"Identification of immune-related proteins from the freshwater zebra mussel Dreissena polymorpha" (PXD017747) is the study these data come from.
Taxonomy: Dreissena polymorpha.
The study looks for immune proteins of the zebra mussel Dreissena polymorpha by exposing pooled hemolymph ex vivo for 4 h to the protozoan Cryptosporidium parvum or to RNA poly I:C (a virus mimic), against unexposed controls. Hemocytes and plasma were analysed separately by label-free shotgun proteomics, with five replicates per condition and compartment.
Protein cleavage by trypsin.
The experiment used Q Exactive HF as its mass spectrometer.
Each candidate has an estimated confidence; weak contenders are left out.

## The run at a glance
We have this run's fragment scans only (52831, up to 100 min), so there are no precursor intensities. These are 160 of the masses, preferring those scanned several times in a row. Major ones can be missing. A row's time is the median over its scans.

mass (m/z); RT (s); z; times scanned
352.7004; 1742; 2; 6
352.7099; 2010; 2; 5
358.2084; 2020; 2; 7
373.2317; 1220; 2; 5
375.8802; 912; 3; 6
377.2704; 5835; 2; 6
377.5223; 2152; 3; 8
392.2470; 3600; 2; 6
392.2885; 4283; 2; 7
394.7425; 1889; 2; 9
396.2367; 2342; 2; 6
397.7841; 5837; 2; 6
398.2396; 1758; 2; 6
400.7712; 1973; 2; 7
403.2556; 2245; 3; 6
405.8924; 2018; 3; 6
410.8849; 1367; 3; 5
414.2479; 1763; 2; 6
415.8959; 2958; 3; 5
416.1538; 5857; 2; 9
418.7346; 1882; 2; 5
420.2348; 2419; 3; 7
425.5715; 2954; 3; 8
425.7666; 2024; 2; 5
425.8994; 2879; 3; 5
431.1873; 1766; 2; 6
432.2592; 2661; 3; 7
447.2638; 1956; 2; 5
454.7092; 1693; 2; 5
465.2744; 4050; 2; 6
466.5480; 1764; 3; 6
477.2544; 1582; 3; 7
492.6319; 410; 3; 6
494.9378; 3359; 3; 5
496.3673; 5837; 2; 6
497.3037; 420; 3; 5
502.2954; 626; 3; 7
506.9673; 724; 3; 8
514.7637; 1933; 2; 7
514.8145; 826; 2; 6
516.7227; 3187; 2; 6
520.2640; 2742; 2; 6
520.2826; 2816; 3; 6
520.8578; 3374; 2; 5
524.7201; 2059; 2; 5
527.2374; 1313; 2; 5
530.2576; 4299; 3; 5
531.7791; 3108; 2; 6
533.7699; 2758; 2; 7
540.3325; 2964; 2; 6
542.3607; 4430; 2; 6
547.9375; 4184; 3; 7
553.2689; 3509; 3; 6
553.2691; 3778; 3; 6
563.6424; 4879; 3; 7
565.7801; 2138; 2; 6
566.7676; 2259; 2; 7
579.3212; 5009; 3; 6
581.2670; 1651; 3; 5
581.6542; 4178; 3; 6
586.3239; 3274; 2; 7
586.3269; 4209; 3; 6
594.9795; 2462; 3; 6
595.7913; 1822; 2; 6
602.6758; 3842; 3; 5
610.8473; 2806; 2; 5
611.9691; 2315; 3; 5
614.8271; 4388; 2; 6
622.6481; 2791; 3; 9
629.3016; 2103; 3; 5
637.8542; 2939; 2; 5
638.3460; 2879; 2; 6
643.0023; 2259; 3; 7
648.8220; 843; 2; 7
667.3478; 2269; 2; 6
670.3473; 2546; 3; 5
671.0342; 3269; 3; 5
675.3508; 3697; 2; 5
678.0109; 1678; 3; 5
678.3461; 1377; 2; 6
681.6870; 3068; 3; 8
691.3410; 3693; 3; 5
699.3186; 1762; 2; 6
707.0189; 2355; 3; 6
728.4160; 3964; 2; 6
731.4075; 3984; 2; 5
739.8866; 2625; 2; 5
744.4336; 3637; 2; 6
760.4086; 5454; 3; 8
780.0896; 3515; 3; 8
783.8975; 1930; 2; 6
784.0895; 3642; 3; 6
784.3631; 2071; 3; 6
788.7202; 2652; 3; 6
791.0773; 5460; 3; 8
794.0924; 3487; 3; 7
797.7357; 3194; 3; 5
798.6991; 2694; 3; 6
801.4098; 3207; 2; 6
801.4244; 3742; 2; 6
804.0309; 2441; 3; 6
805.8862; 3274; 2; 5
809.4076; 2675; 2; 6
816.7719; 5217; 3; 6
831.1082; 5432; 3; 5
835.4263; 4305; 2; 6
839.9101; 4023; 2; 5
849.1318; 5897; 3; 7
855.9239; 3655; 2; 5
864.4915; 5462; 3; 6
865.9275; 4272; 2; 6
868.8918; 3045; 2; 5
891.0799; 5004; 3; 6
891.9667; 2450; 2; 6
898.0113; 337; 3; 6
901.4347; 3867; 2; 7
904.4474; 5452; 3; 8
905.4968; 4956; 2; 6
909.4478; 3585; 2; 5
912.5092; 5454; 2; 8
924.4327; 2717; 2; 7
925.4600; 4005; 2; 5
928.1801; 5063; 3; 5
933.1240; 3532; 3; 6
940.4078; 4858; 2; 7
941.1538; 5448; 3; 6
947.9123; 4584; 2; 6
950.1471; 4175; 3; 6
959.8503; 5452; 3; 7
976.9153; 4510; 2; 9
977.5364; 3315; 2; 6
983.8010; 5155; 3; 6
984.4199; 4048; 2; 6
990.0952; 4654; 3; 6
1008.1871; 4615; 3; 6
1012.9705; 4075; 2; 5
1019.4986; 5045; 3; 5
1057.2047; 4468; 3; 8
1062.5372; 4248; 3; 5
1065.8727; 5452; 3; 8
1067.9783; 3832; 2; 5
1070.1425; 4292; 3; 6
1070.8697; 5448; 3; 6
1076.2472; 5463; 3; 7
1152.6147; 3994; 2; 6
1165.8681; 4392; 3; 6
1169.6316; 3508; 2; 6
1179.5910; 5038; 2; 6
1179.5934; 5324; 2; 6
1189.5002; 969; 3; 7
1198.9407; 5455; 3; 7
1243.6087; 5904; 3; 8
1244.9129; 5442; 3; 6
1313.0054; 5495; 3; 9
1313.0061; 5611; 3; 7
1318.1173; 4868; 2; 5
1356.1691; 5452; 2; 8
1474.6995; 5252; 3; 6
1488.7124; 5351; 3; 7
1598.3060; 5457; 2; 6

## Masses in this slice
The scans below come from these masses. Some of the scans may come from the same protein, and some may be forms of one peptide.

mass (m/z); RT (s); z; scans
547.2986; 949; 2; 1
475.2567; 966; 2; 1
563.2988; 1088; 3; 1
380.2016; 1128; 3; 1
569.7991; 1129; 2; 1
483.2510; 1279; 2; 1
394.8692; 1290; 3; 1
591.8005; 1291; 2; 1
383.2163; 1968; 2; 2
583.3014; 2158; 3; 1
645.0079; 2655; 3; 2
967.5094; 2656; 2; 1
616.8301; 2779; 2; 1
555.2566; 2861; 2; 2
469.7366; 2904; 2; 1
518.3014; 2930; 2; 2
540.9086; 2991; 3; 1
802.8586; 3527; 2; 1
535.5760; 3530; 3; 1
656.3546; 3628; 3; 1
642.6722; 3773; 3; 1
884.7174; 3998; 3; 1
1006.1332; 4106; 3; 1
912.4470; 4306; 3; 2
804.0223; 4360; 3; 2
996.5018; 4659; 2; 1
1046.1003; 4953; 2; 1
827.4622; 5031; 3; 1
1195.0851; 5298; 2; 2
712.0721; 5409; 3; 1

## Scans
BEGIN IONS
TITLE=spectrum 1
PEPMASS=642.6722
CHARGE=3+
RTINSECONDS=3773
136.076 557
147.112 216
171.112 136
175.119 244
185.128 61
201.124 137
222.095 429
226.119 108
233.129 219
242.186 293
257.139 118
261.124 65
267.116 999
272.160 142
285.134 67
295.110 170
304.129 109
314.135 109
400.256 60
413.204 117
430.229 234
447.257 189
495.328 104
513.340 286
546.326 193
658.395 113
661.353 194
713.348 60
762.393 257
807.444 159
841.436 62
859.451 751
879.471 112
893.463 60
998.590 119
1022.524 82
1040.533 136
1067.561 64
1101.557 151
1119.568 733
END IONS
Matched peaks: a2 = 267.116 | y8 = 859.451 | y10 = 1119.568 | imm(Y) = 136.076 | internal LK = 242.186 | y7 = 762.393 | y8++ = 430.229 | internal PY-CO = 233.129 | y1 = 147.112 | y6 = 661.353 | y5 = 546.326 | y4 = 447.257 | b2 = 295.110 | b7 = 807.444 | y10-H2O = 1101.557 | internal SAL = 272.160 | internal PTDV = 413.204 | internal PTD = 314.135 | y9 = 1022.524 | internal PY = 261.124 | b9 = 1067.561 | y8-H2O = 841.436 | internal AL = 185.128 | internal SALK = 400.256
Peptide call: MYSALKIPYPTDVSNVK
Est. probability: 99%
Alternative assignments: -

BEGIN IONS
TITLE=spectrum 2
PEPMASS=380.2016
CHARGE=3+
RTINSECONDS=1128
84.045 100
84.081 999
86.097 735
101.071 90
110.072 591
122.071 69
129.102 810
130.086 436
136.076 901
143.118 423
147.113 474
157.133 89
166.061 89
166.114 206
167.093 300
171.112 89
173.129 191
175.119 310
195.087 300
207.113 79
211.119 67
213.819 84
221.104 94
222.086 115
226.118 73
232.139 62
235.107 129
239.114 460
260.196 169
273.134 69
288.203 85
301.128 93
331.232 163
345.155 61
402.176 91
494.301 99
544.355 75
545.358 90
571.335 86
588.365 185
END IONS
Matched peaks: imm(K-NH3) = 84.081 | imm(Y) = 136.076 | y1-H2O = 129.102 | imm(L/I) = 86.097 | imm(H) = 110.072 | y1 = 147.113 | b2 = 239.114 | y1-NH3 = 130.086 | y2 = 260.196 | y3 = 331.232 | internal YA = 235.107 | y4 = 494.301 | b2-H2O = 221.104 | internal HY = 301.128 | b3 = 402.176 | internal YA-CO = 207.113 | internal HY-CO = 273.134 | a2 = 211.119
Peptide call: THYDKYALK
Est. probability: 99%
Alternative assignments: -

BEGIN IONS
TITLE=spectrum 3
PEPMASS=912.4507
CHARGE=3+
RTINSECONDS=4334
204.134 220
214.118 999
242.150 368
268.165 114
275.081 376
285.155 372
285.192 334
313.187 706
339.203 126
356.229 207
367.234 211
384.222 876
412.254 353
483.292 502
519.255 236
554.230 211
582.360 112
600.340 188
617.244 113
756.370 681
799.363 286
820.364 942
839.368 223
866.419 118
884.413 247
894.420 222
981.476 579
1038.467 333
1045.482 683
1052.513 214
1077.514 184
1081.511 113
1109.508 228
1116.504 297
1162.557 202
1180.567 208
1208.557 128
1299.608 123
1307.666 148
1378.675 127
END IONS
Matched peaks: b3 = 214.118 | y7 = 820.364 | b5 = 384.222 | b4 = 313.187 | y9 = 1045.482 | y7-CH4SO = 756.370 | y9-CH4SO = 981.476 | b6 = 483.292 | internal LQ = 242.150 | a4 = 285.192 | y10 = 1116.504 | y4 = 519.255 | y2 = 204.134 | y10-CH4SO = 1052.513 | y11-CH4SO = 1180.567 | a5 = 356.229 | b14 = 1378.675 | b7 = 582.360
Peptide call: AAAVAVVAGDEWTHLQAPQPGM(ox)WEGK
Est. probability: 90%
Alternative assignments: -

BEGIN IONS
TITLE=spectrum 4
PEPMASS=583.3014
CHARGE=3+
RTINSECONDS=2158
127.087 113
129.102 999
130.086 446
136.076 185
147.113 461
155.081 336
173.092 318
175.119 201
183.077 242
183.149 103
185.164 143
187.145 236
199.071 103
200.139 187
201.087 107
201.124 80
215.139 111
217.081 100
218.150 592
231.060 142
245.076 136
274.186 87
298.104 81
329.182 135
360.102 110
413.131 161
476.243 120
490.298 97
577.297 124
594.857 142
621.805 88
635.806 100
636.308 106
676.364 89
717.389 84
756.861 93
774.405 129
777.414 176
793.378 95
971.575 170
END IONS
Matched peaks: y1-H2O = 129.102 | y2 = 218.150 | y1 = 147.113 | y1-NH3 = 130.086 | a2 = 173.092 | b2-H2O = 183.077 | y2-H2O = 200.139 | imm(Y) = 136.076 | y8-H2O = 971.575 | b4-H2O = 413.131 | internal DD = 231.060 | y10++ = 594.857 | internal DE = 245.076 | y3-H2O = 329.182 | y13++ = 774.405 | parent-H2O+++ = 577.297 | internal DDE = 360.102 | b2 = 201.087 | b11-H2O++ 13C = 636.308 | b11-H2O++ = 635.806 | internal DE-CO = 217.081 | b3-H2O = 298.104 | y2-NH3 = 201.124
Peptide call: EADDEAKYRPLIEAK
Est. probability: 90%
Alternative assignments: -

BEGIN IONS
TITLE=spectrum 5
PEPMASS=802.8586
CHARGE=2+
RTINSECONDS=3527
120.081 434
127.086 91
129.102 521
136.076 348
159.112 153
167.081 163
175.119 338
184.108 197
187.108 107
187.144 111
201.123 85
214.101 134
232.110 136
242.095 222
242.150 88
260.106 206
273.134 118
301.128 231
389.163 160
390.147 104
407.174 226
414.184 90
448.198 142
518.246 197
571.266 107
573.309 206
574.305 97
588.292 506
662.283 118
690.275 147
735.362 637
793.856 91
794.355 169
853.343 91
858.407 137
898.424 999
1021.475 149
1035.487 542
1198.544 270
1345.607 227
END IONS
Matched peaks: y7 = 898.424 | y6 = 735.362 | y8 = 1035.487 | y5 = 588.292 | imm(F) = 120.081 | imm(Y) = 136.076 | y1 = 175.119 | y9 = 1198.544 | internal YH = 301.128 | y10 = 1345.607 | b3 = 407.174 | b2-H2O = 242.095 | b2 = 260.106 | y8++ = 518.246 | parent-NH3++ = 794.355 | b3-H2O = 389.163 | b5-NH3 = 690.275 | internal FYH = 448.198 | a2 = 232.110 | internal YH-CO = 273.134 | y5-NH3 = 571.266 | b3-NH3 = 390.147 | parent-H2O++ = 793.856 | internal PNMA = 414.184
Peptide call: QMFYHYFPNMAR
Est. probability: 99%
Alternative assignments: -

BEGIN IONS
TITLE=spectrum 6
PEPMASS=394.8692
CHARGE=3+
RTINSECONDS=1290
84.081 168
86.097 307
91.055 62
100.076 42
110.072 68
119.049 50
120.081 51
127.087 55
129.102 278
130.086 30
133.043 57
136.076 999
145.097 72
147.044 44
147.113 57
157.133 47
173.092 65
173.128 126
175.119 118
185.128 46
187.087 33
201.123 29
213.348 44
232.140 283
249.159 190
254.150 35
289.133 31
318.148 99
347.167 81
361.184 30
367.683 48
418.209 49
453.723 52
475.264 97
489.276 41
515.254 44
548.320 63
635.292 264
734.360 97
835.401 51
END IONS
Matched peaks: imm(Y) = 136.076 | imm(L/I) = 86.097 | y2 = 232.140 | y5 = 635.292 | a2 = 249.159 | imm(K-NH3) = 84.081 | internal TV-CO = 173.128 | y1 = 175.119 | y5++ = 318.148 | y6 = 734.360 | y4 = 475.264 | y3 = 347.167 | internal AT-CO = 145.097 | internal AT = 173.092 | imm(C(cam)) = 133.043 | y8++ = 453.723 | y7 = 835.401 | y7++ = 418.209 | y6++ = 367.683 | internal LA-CO = 157.133 | internal LA = 185.128 | internal C(cam)K = 289.133 | internal TV = 201.123
Peptide call: YLATVC(cam)KDGR
Est. probability: 99%
Alternative assignments: -

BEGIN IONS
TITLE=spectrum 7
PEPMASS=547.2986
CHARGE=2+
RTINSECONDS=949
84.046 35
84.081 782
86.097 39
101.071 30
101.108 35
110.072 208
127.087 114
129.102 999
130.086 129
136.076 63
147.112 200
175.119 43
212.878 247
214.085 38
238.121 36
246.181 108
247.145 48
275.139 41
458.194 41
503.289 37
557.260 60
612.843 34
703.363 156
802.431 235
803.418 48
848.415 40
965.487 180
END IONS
Matched peaks: y1-H2O = 129.102 | imm(K-NH3) = 84.081 | y7 = 802.431 | y1 = 147.112 | y8 = 965.487 | y6 = 703.363 | y1-NH3 = 130.086 | y2 = 246.181 | imm(Y) = 136.076 | b2-NH3 = 275.139 | b7 = 848.415 | y4 = 503.289 | imm(E-H2O) = 84.046 | a1 = 101.108 | imm(Q) = 101.071
Peptide call: KYVAEQEVK
Est. probability: 99%
Alternative assignments: -

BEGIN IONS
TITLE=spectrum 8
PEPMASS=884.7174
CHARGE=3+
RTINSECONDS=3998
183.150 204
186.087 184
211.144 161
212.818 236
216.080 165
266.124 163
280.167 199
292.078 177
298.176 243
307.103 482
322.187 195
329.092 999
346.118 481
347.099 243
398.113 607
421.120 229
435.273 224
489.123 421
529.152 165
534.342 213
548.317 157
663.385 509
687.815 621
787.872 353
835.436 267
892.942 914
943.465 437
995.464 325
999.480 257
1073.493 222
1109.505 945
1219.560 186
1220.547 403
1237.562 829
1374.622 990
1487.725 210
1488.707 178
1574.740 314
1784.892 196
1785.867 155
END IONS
Matched peaks: b3-H2O = 329.092 | y11 = 1374.622 | y9 = 1109.505 | y15++ = 892.942 | y10 = 1237.562 | y11++ = 687.815 | y5 = 663.385 | y16++ = 943.465 | b4-H2O = 489.123 | y10-NH3 = 1220.547 | y13++ = 787.872 | y8 = 995.464 | y13 = 1574.740 | y7 = 835.436 | y17-NH3++ = 999.480 | internal PLS = 298.176 | b3 = 347.099 | internal C(cam)ME = 421.120 | y3 = 435.273 | y18++ = 1073.493 | y4 = 534.342 | y12 = 1487.725 | internal PL-CO = 183.150 | internal PLS-H2O = 280.167 | y15 = 1784.892 | y2 = 322.187 | y10-H2O = 1219.560 | internal C(cam)M = 292.078 | internal HQ = 266.124 | internal PL = 211.144 | internal PLSLH = 548.317
Peptide call: EGC(cam)C(cam)METPLSLHQNC(cam)GDEVLFR
Est. probability: 99%
Alternative assignments: -

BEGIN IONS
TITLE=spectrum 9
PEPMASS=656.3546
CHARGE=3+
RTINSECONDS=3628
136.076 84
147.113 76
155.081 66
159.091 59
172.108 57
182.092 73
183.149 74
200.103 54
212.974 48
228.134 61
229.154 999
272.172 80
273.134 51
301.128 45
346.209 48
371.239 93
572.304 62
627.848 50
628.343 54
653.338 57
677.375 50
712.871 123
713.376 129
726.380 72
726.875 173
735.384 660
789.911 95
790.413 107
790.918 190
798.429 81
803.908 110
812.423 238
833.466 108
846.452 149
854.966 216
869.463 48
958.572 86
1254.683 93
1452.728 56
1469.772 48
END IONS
Matched peaks: b15++ = 846.452 | y11 = 1254.683 | y1 = 147.113 | b2-H2O = 182.092 | y5 = 572.304 | imm(W) = 159.091 | a2 = 172.108 | b2 = 200.103 | y11++ = 627.848 | y12++ = 677.375 | y3 = 346.209
Peptide call: QAINWVALENRVPEAQK selected as M+1
Est. probability: 85%
Alternative assignments: -

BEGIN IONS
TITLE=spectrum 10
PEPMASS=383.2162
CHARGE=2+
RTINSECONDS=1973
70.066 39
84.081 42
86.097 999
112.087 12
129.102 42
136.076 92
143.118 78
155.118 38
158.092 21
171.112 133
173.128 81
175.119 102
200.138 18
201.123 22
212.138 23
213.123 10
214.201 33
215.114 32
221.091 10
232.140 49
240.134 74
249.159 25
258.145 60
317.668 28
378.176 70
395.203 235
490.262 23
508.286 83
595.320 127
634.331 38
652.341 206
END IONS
Matched peaks: imm(L/I) = 86.097 | y3 = 395.203 | y6 = 652.341 | b2 = 171.112 | y5 = 595.320 | y1 = 175.119 | imm(Y) = 136.076 | y4 = 508.286 | internal SL-CO = 173.128 | a2 = 143.118 | b3-H2O = 240.134 | y3-NH3 = 378.176 | b3 = 258.145 | y2 = 232.140 | y6-H2O = 634.331 | y2-NH3 = 215.114 | y6-H2O++ = 317.668 | internal SL = 201.123 | y1-NH3 = 158.092 | imm(R-NH3) = 112.087 | internal YG = 221.091
Peptide call: LGSLYGR
Est. probability: 99%
Alternative assignments: -

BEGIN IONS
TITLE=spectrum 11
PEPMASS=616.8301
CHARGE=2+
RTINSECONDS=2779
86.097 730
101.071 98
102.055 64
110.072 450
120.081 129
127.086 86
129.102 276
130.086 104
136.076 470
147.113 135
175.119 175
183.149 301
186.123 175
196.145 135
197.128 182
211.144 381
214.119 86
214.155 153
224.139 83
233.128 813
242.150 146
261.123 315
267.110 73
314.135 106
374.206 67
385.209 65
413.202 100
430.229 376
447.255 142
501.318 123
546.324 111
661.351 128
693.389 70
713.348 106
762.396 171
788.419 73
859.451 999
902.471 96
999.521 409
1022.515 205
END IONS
Compared with scan 1, this peptide measures about 693.35 Da lighter. The peaks in common include scan 1's y1, y4, y5, y6, y7, y8, y8++ and y9. Shifted by that mass: that scan's b9 to 374.206 (b3 here).
Matched peaks: y8 = 859.451 | internal PY-CO = 233.128 | imm(L/I) = 86.097 | imm(Y) = 136.076 | b2 = 211.144 | y8++ = 430.229 | internal PY = 261.123 | a2 = 183.149 | y1-H2O = 129.102 | y9 = 1022.515 | internal NV-CO = 186.123 | y7 = 762.396 | y4 = 447.255 | y1 = 147.113 | y6 = 661.351 | y5 = 546.324 | internal PTD = 314.135 | y1-NH3 = 130.086 | internal PTDV = 413.202 | internal NV = 214.119 | b3 = 374.206
Peptide call: IPYPTDVSNVK
Est. probability: 99%
Alternative assignments: -

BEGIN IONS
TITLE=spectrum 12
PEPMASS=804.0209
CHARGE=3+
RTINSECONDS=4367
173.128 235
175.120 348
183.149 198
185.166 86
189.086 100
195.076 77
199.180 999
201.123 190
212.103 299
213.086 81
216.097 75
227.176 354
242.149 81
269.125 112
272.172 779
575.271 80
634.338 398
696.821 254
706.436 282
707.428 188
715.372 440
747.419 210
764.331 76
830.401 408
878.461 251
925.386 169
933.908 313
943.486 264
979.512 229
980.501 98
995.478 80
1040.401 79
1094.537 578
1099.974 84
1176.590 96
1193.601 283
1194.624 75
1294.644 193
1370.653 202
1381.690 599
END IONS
Matched peaks: y2 = 272.172 | y6 = 715.372 | y7 = 830.401 | y1 = 175.120 | y16++ = 933.908 | b2 = 212.103 | y8 = 943.486 | y12 = 1370.653 | b8 = 925.386 | b3 = 269.125 | y19++ = 1099.974 | b9 = 1040.401 | b2-NH3 = 195.076
Peptide call: NPGFQPFDDPDSQIDSLNEPR + a sodium ion in place of a proton (+21.982 Da) (site open)
Est. probability: 90%
Alternative assignments: -

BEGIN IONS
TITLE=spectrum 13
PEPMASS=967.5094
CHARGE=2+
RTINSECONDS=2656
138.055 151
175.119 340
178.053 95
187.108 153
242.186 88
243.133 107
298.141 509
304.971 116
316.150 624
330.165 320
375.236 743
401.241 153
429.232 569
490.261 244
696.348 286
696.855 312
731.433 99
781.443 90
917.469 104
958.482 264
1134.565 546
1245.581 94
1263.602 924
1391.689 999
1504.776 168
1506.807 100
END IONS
Matched peaks: y11 = 1391.689 | y10 = 1263.602 | y3 = 375.236 | b3 = 316.150 | b4 = 429.232 | y9 = 1134.565 | b3-H2O = 298.141 | y1 = 175.119 | internal SEL = 330.165 | y11++ 13C = 696.855 | y11++ = 696.348 | parent-NH3++ = 958.482 | y4 = 490.261 | y12 = 1504.776 | b2 = 187.108 | a4 = 401.241 | internal EL = 243.133 | y15++ = 917.469 | y6 = 731.433 | y10-H2O = 1245.581 | b7-H2O = 781.443 | internal IK = 242.186
Peptide call: VSELIKEC(cam)NEKLDSLR selected as M+1
Est. probability: 99%
Alternative assignments: -

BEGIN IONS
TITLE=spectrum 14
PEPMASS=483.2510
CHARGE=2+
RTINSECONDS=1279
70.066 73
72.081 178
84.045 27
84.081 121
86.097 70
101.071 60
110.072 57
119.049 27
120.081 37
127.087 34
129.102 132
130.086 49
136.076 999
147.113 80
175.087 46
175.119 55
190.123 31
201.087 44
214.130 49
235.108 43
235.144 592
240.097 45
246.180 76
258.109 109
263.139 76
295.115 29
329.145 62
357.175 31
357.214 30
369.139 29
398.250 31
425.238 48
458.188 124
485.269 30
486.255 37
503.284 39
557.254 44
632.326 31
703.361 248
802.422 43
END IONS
Compared with scan 7, this peptide measures about 128.10 Da lighter. Shared peaks include scan 7's y1, y2, y4, y6 and y7.
Matched peaks: imm(Y) = 136.076 | a2 = 235.144 | y6 = 703.361 | imm(V) = 72.081 | y1-H2O = 129.102 | internal AEQE = 458.188 | imm(K-NH3) = 84.081 | internal EQ = 258.109 | y1 = 147.113 | b2 = 263.139 | y2 = 246.180 | internal AEQ = 329.145 | imm(Q) = 101.071 | y1-NH3 = 130.086 | internal EQ-H2O = 240.097 | internal AE = 201.087 | y7 = 802.422 | y4 = 503.284 | y4-NH3 = 486.255 | y5 = 632.326 | internal QEV = 357.175 | y3-H2O = 357.214 | y4-H2O = 485.269 | imm(E-H2O) = 84.045
Peptide call: YVAEQEVK
Est. probability: 99%
Alternative assignments: -

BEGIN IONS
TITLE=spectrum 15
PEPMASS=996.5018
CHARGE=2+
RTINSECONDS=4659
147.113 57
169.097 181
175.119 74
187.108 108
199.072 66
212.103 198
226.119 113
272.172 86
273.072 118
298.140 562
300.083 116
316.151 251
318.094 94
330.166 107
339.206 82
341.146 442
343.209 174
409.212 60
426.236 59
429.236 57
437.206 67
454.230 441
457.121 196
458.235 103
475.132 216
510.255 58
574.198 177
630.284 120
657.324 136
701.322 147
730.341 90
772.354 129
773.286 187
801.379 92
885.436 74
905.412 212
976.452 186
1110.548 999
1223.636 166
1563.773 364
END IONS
Matched peaks: y9 = 1110.548 | b3-H2O = 298.140 | internal PNE = 341.146 | internal ELPN = 454.230 | y13 = 1563.773 | b3 = 316.151 | internal PN = 212.103 | b2-H2O = 169.097 | y10 = 1223.636 | y5 = 657.324 | y6 = 772.354 | internal PQ = 226.119 | b2 = 187.108 | internal SEL = 330.166 | internal PQIDFE = 730.341 | internal LPQ = 339.206 | y7 = 885.436 | y4 = 510.255 | y1 = 147.113 | b4 = 429.236
Peptide call: VSELPNELPQIDFEAYK
Est. probability: 99%
Alternative assignments: -

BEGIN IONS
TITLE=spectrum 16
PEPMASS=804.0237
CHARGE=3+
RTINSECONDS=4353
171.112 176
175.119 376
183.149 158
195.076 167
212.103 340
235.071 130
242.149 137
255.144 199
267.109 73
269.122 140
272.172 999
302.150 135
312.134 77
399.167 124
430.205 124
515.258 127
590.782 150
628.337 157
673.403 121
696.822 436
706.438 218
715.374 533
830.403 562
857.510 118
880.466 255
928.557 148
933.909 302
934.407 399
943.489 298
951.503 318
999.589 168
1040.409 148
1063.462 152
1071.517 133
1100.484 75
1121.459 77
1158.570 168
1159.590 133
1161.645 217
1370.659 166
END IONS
Same precursor as scan 12 and at about the same time. A modification may sit on another residue here, which would move the fragments between the two sites. Shared peaks include scan 12's b9, y1, y2, y6, y7, y8, y12 and y16++.
Matched peaks: y2 = 272.172 | y7 = 830.403 | y6 = 715.374 | y16++ 13C = 934.407 | y1 = 175.119 | b2 = 212.103 | y16++ = 933.909 | y8 = 943.489 | y2-NH3 = 255.144 | y10 = 1158.570 | b2-NH3 = 195.076 | y12 = 1370.659 | y5 = 628.337 | b9 = 1040.409 | b3 = 269.122 | internal QI = 242.149 | internal PGF = 302.150 | internal D(na)P = 235.071 | y4 = 515.258 | b4-NH3 = 399.167
Peptide call: NPGFQPFDDPDSQIDSLNEPR plus a sodium ion in place of a proton (+21.982 Da), site not determined
Est. probability: 90%
Alternative assignments: -

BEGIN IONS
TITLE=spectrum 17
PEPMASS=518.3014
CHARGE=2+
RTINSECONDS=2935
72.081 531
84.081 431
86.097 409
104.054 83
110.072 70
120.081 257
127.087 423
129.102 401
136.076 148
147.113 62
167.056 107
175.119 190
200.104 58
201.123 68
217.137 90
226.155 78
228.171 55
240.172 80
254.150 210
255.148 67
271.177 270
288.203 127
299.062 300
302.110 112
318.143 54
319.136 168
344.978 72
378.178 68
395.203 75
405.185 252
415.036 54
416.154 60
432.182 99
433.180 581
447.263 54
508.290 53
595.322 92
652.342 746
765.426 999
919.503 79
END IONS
Compared with scan 10, the neutral mass is about 270.17 Da heavier. Shared peaks include that scan's y1, y3, y4, y5 and y6.
Matched peaks: y7 = 765.426 | y6 = 652.342 | imm(V) = 72.081 | imm(L/I) = 86.097 | b2 = 271.177 | b2-NH3 = 254.150 | y1 = 175.119 | imm(Y) = 136.076 | y5 = 595.322 | y8-NH3 = 919.503 | y3 = 395.203 | y3-NH3 = 378.178 | internal SL = 201.123 | y4 = 508.290
Peptide call: VK(carb)LGSLYGR
Est. probability: 50%
Alternative assignments: (carb)-VKLGSLYGR, 30%
Localization is not certain.

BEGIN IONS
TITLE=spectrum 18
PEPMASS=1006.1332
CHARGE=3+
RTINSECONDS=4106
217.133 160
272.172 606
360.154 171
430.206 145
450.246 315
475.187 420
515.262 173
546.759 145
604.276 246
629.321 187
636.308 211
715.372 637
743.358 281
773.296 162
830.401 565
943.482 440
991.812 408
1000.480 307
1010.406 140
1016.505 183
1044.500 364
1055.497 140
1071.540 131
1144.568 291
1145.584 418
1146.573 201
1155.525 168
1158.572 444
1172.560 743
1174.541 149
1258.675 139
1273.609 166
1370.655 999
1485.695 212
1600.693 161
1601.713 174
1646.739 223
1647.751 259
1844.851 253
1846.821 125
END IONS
Compared with scan 16, the neutral mass is about 606.33 Da heavier. Shared peaks include scan 16's y2, y4, y6, y7, y8, y10 and y12. Shifted by that mass: scan 16's b9 to 1646.739 (b14 here).
Matched peaks: y12 = 1370.655 | b10 = 1172.560 | y6 = 715.372 | y2 = 272.172 | y7 = 830.401 | y10 = 1158.572 | y8 = 943.482 | b9 = 1044.500 | a10 = 1144.568 | b6 = 743.358 | b14 13C = 1647.751 | y16 = 1844.851 | b14 = 1646.739 | y13 = 1485.695 | b5 = 629.321 | a9 = 1016.505 | y4 = 515.262 | internal PFD = 360.154 | b10-NH3 = 1155.525 | y11 = 1273.609 | y14 = 1600.693 | internal PGFQ = 430.206 | y9 = 1071.540
Peptide call: NPNFRNPGFQPFDDPDSQIDSLNEPR
Est. probability: 99%
Alternative assignments: -

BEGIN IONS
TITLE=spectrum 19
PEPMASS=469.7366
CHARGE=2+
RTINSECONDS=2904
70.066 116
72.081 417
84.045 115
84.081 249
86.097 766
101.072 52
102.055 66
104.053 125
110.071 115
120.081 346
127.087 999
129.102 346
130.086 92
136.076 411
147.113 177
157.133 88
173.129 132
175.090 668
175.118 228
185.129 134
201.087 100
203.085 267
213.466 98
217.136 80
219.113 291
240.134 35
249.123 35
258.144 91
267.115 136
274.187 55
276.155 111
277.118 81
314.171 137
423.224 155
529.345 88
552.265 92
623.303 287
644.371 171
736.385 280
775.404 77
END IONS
Matched peaks: imm(L/I) = 86.097 | a2 = 175.090 | y1-H2O = 129.102 | imm(F) = 120.081 | y5 = 623.303 | y6 = 736.385 | b2 = 203.085 | imm(K-NH3) = 84.081 | y1 = 147.113 | y3 = 423.224 | internal LAE = 314.171 | internal LA = 185.129 | imm(M) = 104.053 | imm(E-H2O) = 84.045 | y2 = 276.155 | internal AE = 201.087 | y1-NH3 = 130.086 | y4 = 552.265 | y2-H2O = 258.144 | internal LA-CO = 157.133 | internal EF = 277.118 | imm(E) = 102.055 | internal EF-CO = 249.123
Peptide call: AMLAEFEK
Est. probability: 99%
Alternative assignments: -

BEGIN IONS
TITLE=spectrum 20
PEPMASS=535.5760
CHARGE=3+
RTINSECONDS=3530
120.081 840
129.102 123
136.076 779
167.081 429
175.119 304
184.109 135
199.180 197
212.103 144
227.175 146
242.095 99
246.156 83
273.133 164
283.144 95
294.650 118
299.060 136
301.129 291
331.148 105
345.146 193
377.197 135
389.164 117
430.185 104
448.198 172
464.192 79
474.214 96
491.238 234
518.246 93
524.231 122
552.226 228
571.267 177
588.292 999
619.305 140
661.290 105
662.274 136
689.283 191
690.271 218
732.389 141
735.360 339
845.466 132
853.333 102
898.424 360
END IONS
The same neutral mass as scan 5, in a different charge state and at about the same time. Shared peaks include scan 5's y1, y5, y6, y7 and y8++.
Matched peaks: y5 = 588.292 | imm(F) = 120.081 | imm(Y) = 136.076 | y7 = 898.424 | y6 = 735.360 | y1 = 175.119 | internal YH = 301.129 | y4 = 491.238 | b4-H2O = 552.226 | b5-NH3 = 690.271 | b5-H2O++ = 345.146 | b5-H2O = 689.283 | y5-NH3 = 571.267 | internal FYH = 448.198 | internal YH-CO = 273.133 | internal PN = 212.103 | internal PN-CO = 184.109 | y3 = 377.197 | y5++ = 294.650 | b3-H2O = 389.164 | b6-NH3 = 853.333 | b2-H2O = 242.095 | y4-NH3 = 474.214 | y8++ = 518.246 | y2 = 246.156 | internal YHY = 464.192
Peptide call: QMFYHYFPNMAR
Est. probability: 99%
Alternative assignments: -

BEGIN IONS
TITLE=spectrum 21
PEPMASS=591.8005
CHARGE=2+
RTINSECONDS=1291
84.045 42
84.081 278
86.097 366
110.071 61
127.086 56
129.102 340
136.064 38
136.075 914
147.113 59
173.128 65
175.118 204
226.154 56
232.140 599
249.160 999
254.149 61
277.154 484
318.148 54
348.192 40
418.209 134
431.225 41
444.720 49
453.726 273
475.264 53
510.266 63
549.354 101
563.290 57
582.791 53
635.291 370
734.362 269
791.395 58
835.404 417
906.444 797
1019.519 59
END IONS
Same neutral mass as scan 6, in a different charge state and at about the same time. The peaks in common include that scan's y2, y4, y5, y5++, y6, y7, y7++ and y8++.
Matched peaks: a2 = 249.160 | imm(Y) = 136.075 | y8 = 906.444 | y2 = 232.140 | b2 = 277.154 | y7 = 835.404 | y5 = 635.291 | imm(L/I) = 86.097 | imm(K-NH3) = 84.081 | y8++ = 453.726 | y6 = 734.362 | y1 = 175.118 | y7++ = 418.209 | y9++ = 510.266 | y9 = 1019.519 | y5++ = 318.148 | y4 = 475.264 | parent-H2O++ = 582.791 | y8-H2O++ = 444.720 | b4-H2O = 431.225 | b3 = 348.192
Peptide call: YLATVC(cam)KDGR
Est. probability: 99%
Alternative assignments: -

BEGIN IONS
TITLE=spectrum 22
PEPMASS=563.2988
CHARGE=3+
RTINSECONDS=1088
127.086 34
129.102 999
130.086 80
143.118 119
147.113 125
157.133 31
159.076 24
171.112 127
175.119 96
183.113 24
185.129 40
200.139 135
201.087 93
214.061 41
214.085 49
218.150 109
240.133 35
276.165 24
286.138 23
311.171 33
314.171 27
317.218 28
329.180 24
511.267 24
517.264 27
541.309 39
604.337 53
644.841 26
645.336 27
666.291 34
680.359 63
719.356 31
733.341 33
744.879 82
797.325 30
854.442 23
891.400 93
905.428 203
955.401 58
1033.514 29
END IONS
Matched peaks: y1-H2O = 129.102 | y9 = 905.428 | b2 = 200.139 | y1 = 147.113 | y2 = 218.150 | y15++ = 744.879 | y1-NH3 = 130.086 | y14++ = 680.359 | y6 = 604.337 | b3-H2O = 311.171 | y7 = 719.356 | y10 = 1033.514 | y3 = 317.218 | internal EAL = 314.171 | y10++ = 517.264 | y13++ 13C = 645.336 | y13++ = 644.841 | b3 = 329.180 | b2-NH3 = 183.113
Peptide call: AKEALAAKGEDSAEVAK
Est. probability: 99%
Alternative assignments: -

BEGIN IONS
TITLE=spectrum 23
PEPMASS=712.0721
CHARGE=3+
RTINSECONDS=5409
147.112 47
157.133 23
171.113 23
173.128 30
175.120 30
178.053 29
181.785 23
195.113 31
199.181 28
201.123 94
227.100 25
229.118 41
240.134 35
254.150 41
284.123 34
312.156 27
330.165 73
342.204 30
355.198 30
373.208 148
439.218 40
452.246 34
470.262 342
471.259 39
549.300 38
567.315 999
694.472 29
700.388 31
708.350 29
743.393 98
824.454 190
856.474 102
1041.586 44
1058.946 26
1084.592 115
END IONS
Matched peaks: y5 = 567.315 | y4 = 470.262 | y8 = 824.454 | y3 = 373.208 | b9 = 1084.592 | b7 = 856.474 | b6 = 743.393 | b2 = 201.123 | b3 = 330.165 | y1 = 147.112 | internal LD = 229.118 | y5-H2O = 549.300 | y4-H2O = 452.246 | internal PP = 195.113 | internal ILD = 342.204 | a2 = 173.128 | y3-H2O = 355.198 | b3-H2O = 312.156 | internal PE = 227.100 | internal IG = 171.113
Peptide call: LSEIK(carb)EILDIIGTVPPPEK
Est. probability: 85%
Alternative assignments: -

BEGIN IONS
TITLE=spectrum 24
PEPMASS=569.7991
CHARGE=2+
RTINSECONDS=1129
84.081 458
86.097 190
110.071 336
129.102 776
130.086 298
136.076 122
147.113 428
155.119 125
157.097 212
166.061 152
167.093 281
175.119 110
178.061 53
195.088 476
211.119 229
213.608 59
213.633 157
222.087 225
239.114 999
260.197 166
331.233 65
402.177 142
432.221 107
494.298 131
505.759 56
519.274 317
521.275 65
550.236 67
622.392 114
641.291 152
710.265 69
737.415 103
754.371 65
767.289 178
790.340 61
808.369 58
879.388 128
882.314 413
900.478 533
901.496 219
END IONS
Same neutral mass as scan 2, at another charge and at about the same time. The peaks in common include scan 2's b2, b3, y1, y2, y3 and y4.
Matched peaks: b2 = 239.114 | y1-H2O = 129.102 | y7 = 900.478 | imm(K-NH3) = 84.081 | y1 = 147.113 | imm(H) = 110.071 | y8++ = 519.274 | y1-NH3 = 130.086 | a2 = 211.119 | imm(L/I) = 86.097 | y2 = 260.197 | b3 = 402.177 | y4 = 494.298 | imm(Y) = 136.076 | y5 = 622.392 | y6 = 737.415 | y3 = 331.233 | b6 = 808.369
Peptide call: THYDKYALK
Est. probability: 99%
Alternative assignments: -

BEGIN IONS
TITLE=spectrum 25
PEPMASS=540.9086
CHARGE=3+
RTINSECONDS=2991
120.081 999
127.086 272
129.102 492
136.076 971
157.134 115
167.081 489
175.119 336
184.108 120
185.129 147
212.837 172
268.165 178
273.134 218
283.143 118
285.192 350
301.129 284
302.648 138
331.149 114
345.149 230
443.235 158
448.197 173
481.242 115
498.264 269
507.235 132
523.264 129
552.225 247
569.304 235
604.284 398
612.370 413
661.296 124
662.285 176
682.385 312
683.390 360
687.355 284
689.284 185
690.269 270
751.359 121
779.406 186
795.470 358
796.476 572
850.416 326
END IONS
Against scan 20, this peptide measures about 16.00 Da heavier. Recurring here: that scan's y1. Moved by the same mass, divided by the ion's charge: scan 20's y4 to 507.235, y5 to 604.284, y5++ to 302.648, y6 to 751.359.
Matched peaks: imm(F) = 120.081 | imm(Y) = 136.076 | y5 = 604.284 | y1 = 175.119 | y7-CH4SO = 850.416 | y6-CH4SO = 687.355 | b5-NH3 = 690.269 | b4-H2O = 552.225 | b5-H2O++ = 345.149 | b5-H2O = 689.284 | internal FYH = 448.197 | y4-CH4SO = 443.235 | y5++ = 302.648 | y4 = 507.235 | y6 = 751.359
Peptide call: QMFYHYFPNM(ox)AR
Est. probability: 90%
Alternative assignments: -

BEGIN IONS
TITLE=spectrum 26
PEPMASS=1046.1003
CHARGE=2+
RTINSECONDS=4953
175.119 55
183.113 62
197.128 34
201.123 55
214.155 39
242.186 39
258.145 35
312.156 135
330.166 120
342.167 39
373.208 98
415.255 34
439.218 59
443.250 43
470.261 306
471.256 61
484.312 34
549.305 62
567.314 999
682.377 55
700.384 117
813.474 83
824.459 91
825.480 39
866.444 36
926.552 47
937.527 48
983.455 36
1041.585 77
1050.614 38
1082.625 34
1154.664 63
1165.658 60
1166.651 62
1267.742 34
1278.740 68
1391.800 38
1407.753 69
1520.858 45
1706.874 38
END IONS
Against scan 23, this peptide measures about 43.01 Da lighter. Recurring here: that scan's b2, b3, y3, y4, y5 and y8. Moved by the same mass: that scan's b6 to 700.384, b7 to 813.474, b9 to 1041.585.
Matched peaks: y5 = 567.314 | y4 = 470.261 | b3-H2O = 312.156 | b3 = 330.166 | b6 = 700.384 | y3 = 373.208 | y8 = 824.459 | b7 = 813.474 | b9 = 1041.585 | y12 = 1278.740 | b10 = 1154.664 | b2-H2O = 183.113 | y5-H2O = 549.305 | y11 13C = 1166.651 | y11 = 1165.658 | b2 = 201.123 | b6-H2O = 682.377 | y9 = 937.527 | b8 = 926.552 | y14 = 1520.858 | b4 = 443.250 | internal IK = 242.186 | y13 = 1391.800 | y10 = 1050.614 | y2-H2O = 258.145 | internal VP = 197.128 | internal IKEI = 484.312 | b11 = 1267.742 | a4 = 415.255
Peptide call: LSEIKEILDIIGTVPPPEK
Est. probability: 99%
Alternative assignments: -

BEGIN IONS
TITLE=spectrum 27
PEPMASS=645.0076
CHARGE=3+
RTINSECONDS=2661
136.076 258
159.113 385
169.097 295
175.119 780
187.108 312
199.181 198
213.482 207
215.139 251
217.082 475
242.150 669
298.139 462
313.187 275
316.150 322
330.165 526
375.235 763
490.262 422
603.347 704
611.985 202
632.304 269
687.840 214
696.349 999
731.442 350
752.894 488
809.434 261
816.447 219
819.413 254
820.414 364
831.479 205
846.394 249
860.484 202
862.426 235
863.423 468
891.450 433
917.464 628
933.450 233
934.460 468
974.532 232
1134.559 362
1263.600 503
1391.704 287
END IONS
Matched peaks: y11++ = 696.349 | y1 = 175.119 | y3 = 375.235 | y5 = 603.347 | y15++ = 917.464 | internal SEL = 330.165 | y10 = 1263.600 | y12++ = 752.894 | internal SE = 217.082 | b3-H2O = 298.139 | y4 = 490.262 | a2 = 159.113 | y9 = 1134.559 | y6 = 731.442 | b3 = 316.150 | b2 = 187.108 | b2-H2O = 169.097 | y11 = 1391.704 | y10++ = 632.304 | y13++ = 809.434 | y8 = 974.532 | y11-NH3++ = 687.840 | y7 = 860.484 | y15+++ = 611.985
Peptide call: VSELIKEC(cam)NEKLDSLR
Est. probability: 99%
Alternative assignments: -

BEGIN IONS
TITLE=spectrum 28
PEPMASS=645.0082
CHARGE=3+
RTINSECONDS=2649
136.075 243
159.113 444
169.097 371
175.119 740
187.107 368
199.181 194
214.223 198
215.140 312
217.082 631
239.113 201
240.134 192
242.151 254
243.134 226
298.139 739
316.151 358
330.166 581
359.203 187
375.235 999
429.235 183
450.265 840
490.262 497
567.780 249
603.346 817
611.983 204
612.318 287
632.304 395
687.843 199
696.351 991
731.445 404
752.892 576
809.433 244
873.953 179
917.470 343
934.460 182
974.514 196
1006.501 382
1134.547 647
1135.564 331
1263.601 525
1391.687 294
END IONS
Same precursor as scan 27 and at about the same time. Recurring here: scan 27's y10, y10++, y11, y11++, y12++, y13++, y15++ and y15+++.
Matched peaks: y3 = 375.235 | y11++ = 696.351 | y5 = 603.346 | y1 = 175.119 | b3-H2O = 298.139 | y9 = 1134.547 | internal SE = 217.082 | internal SEL = 330.166 | y12++ = 752.892 | y10 = 1263.601 | y4 = 490.262 | a2 = 159.113 | y6 = 731.445 | y10++ = 632.304 | b2-H2O = 169.097 | b2 = 187.107 | b3 = 316.151 | y15++ = 917.470 | internal EL-CO = 215.140 | y11 = 1391.687 | y15+++ 13C = 612.318 | y9++ = 567.780 | y13++ = 809.433 | internal EL = 243.134 | y15+++ = 611.983 | y11-NH3++ = 687.843 | y8 = 974.514 | b4 = 429.235 | y14++ = 873.953
Peptide call: VSELIKEC(cam)NEKLDSLR
Est. probability: 99%
Alternative assignments: -

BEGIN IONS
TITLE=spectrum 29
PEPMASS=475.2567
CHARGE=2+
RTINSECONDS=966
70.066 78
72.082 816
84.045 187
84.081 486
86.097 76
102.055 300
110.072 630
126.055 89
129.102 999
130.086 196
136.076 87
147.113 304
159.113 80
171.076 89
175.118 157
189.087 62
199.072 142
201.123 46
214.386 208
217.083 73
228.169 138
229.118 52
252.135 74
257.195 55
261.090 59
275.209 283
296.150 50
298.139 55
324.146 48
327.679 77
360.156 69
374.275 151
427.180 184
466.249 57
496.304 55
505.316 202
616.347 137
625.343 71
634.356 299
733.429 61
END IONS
Matched peaks: y1-H2O = 129.102 | imm(V) = 72.082 | imm(K-NH3) = 84.081 | y1 = 147.113 | a1 = 102.055 | y5 = 634.356 | y2 = 275.209 | y4 = 505.316 | y1-NH3 = 130.086 | imm(E-H2O) = 84.045 | b4-H2O = 427.180 | y3 = 374.275 | b2-H2O = 199.072 | internal VK = 228.169 | y5-H2O = 616.347 | b2 = 217.083 | internal VEM = 360.156 | a2 = 189.087 | y6 = 733.429 | internal EM = 261.090 | parent-H2O++ = 466.249 | b3-H2O = 298.139 | y2-H2O = 257.195 | internal VE = 229.118 | internal VE-CO = 201.123
Peptide call: ESVEMVKK
Est. probability: 98%
Alternative assignments: -

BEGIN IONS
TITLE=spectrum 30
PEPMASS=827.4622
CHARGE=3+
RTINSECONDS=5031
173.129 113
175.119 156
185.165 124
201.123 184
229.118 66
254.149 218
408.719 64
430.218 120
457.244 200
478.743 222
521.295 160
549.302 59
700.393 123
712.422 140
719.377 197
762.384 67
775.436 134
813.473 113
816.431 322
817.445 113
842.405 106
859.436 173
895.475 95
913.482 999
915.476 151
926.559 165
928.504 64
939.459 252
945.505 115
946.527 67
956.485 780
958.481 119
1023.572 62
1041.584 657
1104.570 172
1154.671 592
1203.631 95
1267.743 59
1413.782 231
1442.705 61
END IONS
Matched peaks: y8 = 956.485 | b9 = 1041.584 | b10 = 1154.671 | y8-NH3 = 939.459 | y8++ = 478.743 | b2 = 201.123 | y7 = 859.436 | b8 = 926.559 | b9++ = 521.295 | b6 = 700.393 | y7++ = 430.218 | b7 = 813.473 | a2 = 173.129 | y7-NH3 = 842.405 | y6 = 762.384 | y17-H2O++ = 946.527 | internal LD = 229.118 | b9-H2O = 1023.572 | b11 = 1267.743
Peptide call: LSEIKEILDIIGTVPPPEK(carb)MSK
Est. probability: 30%
Alternative assignments: LSEIKEILDIIGTVPPPEKMSK(carb), 5%
Localization is not certain.

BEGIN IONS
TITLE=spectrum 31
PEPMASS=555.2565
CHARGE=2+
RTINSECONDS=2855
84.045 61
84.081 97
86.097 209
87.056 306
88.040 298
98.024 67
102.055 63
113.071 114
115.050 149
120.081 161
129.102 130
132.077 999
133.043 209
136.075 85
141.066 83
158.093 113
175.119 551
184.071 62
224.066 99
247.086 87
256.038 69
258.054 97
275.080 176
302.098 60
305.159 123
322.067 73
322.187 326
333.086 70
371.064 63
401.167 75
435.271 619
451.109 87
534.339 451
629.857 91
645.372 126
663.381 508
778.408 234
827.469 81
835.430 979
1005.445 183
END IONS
Compared with scan 8, this peptide measures about 1542.63 Da lighter. The peaks in common include scan 8's y2, y3, y4, y5 and y7.
Matched peaks: y7 = 835.430 | y3 = 435.271 | y1 = 175.119 | y5 = 663.381 | y4 = 534.339 | y2 = 322.187 | a1 = 87.056 | imm(D) = 88.040 | y6 = 778.408 | imm(L/I) = 86.097 | imm(C(cam)) = 133.043 | b2 = 275.080 | imm(F) = 120.081 | y5-H2O = 645.372 | y2-NH3 = 305.159 | y1-NH3 = 158.093 | b2-NH3 = 258.054 | a2 = 247.086 | internal GDEV = 401.167 | internal C(cam)GD = 333.086 | imm(E) = 102.055 | imm(E-H2O) = 84.045 | internal GDE = 302.098
Peptide call: NC(cam)GDEVLFR
Est. probability: 99%
Alternative assignments: -

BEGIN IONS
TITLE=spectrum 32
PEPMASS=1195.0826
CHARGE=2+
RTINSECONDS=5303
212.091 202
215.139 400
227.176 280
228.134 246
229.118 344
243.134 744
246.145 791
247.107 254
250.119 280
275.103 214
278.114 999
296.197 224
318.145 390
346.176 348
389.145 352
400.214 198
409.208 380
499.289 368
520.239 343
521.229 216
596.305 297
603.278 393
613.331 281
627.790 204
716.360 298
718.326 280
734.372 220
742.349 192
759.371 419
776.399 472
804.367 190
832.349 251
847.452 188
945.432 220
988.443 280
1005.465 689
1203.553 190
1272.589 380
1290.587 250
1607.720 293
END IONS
Matched peaks: internal NY = 278.114 | y2 = 246.145 | internal LE = 243.134 | b10 = 1005.465 | b7 = 776.399 | b7-NH3 = 759.371 | internal TL = 215.139 | b13-H2O = 1272.589 | y3 = 409.208 | b5 = 499.289 | y2-NH3 = 229.118 | y4-H2O = 520.239 | b6-NH3 = 596.305 | b16-H2O = 1607.720 | b6 = 613.331 | internal NY-CO = 250.119 | internal LL = 227.176 | b10-NH3 = 988.443 | b13 = 1290.587 | y2-H2O = 228.134 | b3-H2O = 296.197 | y4-NH3 = 521.229 | b12 = 1203.553 | y7-H2O = 847.452
Peptide call: VTLNANYGGDPTSYATLLEYNI
Est. probability: 90%
Alternative assignments: -

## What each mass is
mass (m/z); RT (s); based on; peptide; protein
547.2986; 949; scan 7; KYVAEQEVK; ATP synthase subunit d, mitochondrial (A0A9D4LQS5)
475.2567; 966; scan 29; ESVEMVKK; ATP synthase subunit d, mitochondrial (A0A9D4LQS5)
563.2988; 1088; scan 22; AKEALAAKGEDSAEVAK; ATP synthase subunit d, mitochondrial (A0A9D4LQS5)
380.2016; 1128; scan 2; THYDKYALK; ATP synthase subunit d, mitochondrial (A0A9D4LQS5)
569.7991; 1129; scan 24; THYDKYALK; ATP synthase subunit d, mitochondrial (A0A9D4LQS5)
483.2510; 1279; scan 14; YVAEQEVK; ATP synthase subunit d, mitochondrial (A0A9D4LQS5)
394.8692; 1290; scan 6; YLATVC(cam)KDGR; Coronin (A0A9D4CSN0)
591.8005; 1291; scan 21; YLATVC(cam)KDGR; Coronin (A0A9D4CSN0)
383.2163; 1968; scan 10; LGSLYGR; Transglutaminase-like domain-containing protein (A0A9D4EVQ6)
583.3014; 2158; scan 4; EADDEAKYRPLIEAK; ATP synthase subunit d, mitochondrial (A0A9D4LQS5)
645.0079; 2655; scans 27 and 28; VSELIKEC(cam)NEKLDSLR; UspA domain-containing protein (A0A9D4GNI9)
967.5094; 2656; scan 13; VSELIKEC(cam)NEKLDSLR selected as M+1; UspA domain-containing protein (A0A9D4GNI9)
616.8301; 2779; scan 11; IPYPTDVSNVK; ATP synthase subunit d, mitochondrial (A0A9D4LQS5)
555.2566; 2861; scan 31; NC(cam)GDEVLFR; Transglutaminase-like domain-containing protein (A0A9D4EVQ6)
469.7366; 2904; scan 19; AMLAEFEK; ATP synthase subunit d, mitochondrial (A0A9D4LQS5)
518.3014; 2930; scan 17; VK(carb)LGSLYGR (site uncertain); Transglutaminase-like domain-containing protein (A0A9D4EVQ6)
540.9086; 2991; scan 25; QMFYHYFPNM(ox)AR; ATP synthase subunit d, mitochondrial (A0A9D4LQS5)
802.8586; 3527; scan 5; QMFYHYFPNMAR; ATP synthase subunit d, mitochondrial (A0A9D4LQS5)
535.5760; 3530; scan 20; QMFYHYFPNMAR; ATP synthase subunit d, mitochondrial (A0A9D4LQS5)
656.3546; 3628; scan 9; QAINWVALENRVPEAQK selected as M+1; ATP synthase subunit d, mitochondrial (A0A9D4LQS5)
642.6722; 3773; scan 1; MYSALKIPYPTDVSNVK; ATP synthase subunit d, mitochondrial (A0A9D4LQS5)
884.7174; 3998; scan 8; EGC(cam)C(cam)METPLSLHQNC(cam)GDEVLFR; Transglutaminase-like domain-containing protein (A0A9D4EVQ6)
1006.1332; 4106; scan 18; NPNFRNPGFQPFDDPDSQIDSLNEPR; ATP synthase subunit d, mitochondrial (A0A9D4LQS5)
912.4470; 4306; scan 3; AAAVAVVAGDEWTHLQAPQPGM(ox)WEGK; Transglutaminase-like domain-containing protein (A0A9D4EVQ6)
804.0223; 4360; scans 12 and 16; NPGFQPFDDPDSQIDSLNEPR plus a sodium ion in place of a proton (+21.982 Da), site not determined; ATP synthase subunit d, mitochondrial (A0A9D4LQS5)
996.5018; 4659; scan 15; VSELPNELPQIDFEAYK; ATP synthase subunit d, mitochondrial (A0A9D4LQS5)
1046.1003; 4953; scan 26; LSEIKEILDIIGTVPPPEK; ATP synthase subunit d, mitochondrial (A0A9D4LQS5)
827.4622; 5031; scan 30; LSEIKEILDIIGTVPPPEK(carb)MSK (only a guess); ATP synthase subunit d, mitochondrial (A0A9D4LQS5), if the peptide is right
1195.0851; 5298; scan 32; VTLNANYGGDPTSYATLLEYNI; Transglutaminase-like domain-containing protein (A0A9D4EVQ6)
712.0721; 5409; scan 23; LSEIK(carb)EILDIIGTVPPPEK; ATP synthase subunit d, mitochondrial (A0A9D4LQS5)

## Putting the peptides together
- Scans 1, 2, 4, 5, 7, 9, 11, 12, 14, 15, 16, 18, 19, 20, 22, 23, 24, 25, 26 and 29: 15 peptides of ATP synthase subunit d, mitochondrial (DPMN_025155, A0A9D4LQS5). These scans cover residues 9-25, 33-58, 65-89, 98-132, 136-173, 190-204 and 206-222 of its 224 residues. Scan 30 may belong here too.
- Scans 3, 8, 10, 17, 31 and 32: 6 peptides of Transglutaminase-like domain-containing protein (DPMN_165243, A0A9D4EVQ6). These scans cover residues 1213-1234, 1240-1274 and 1278-1299 of its 1299 residues.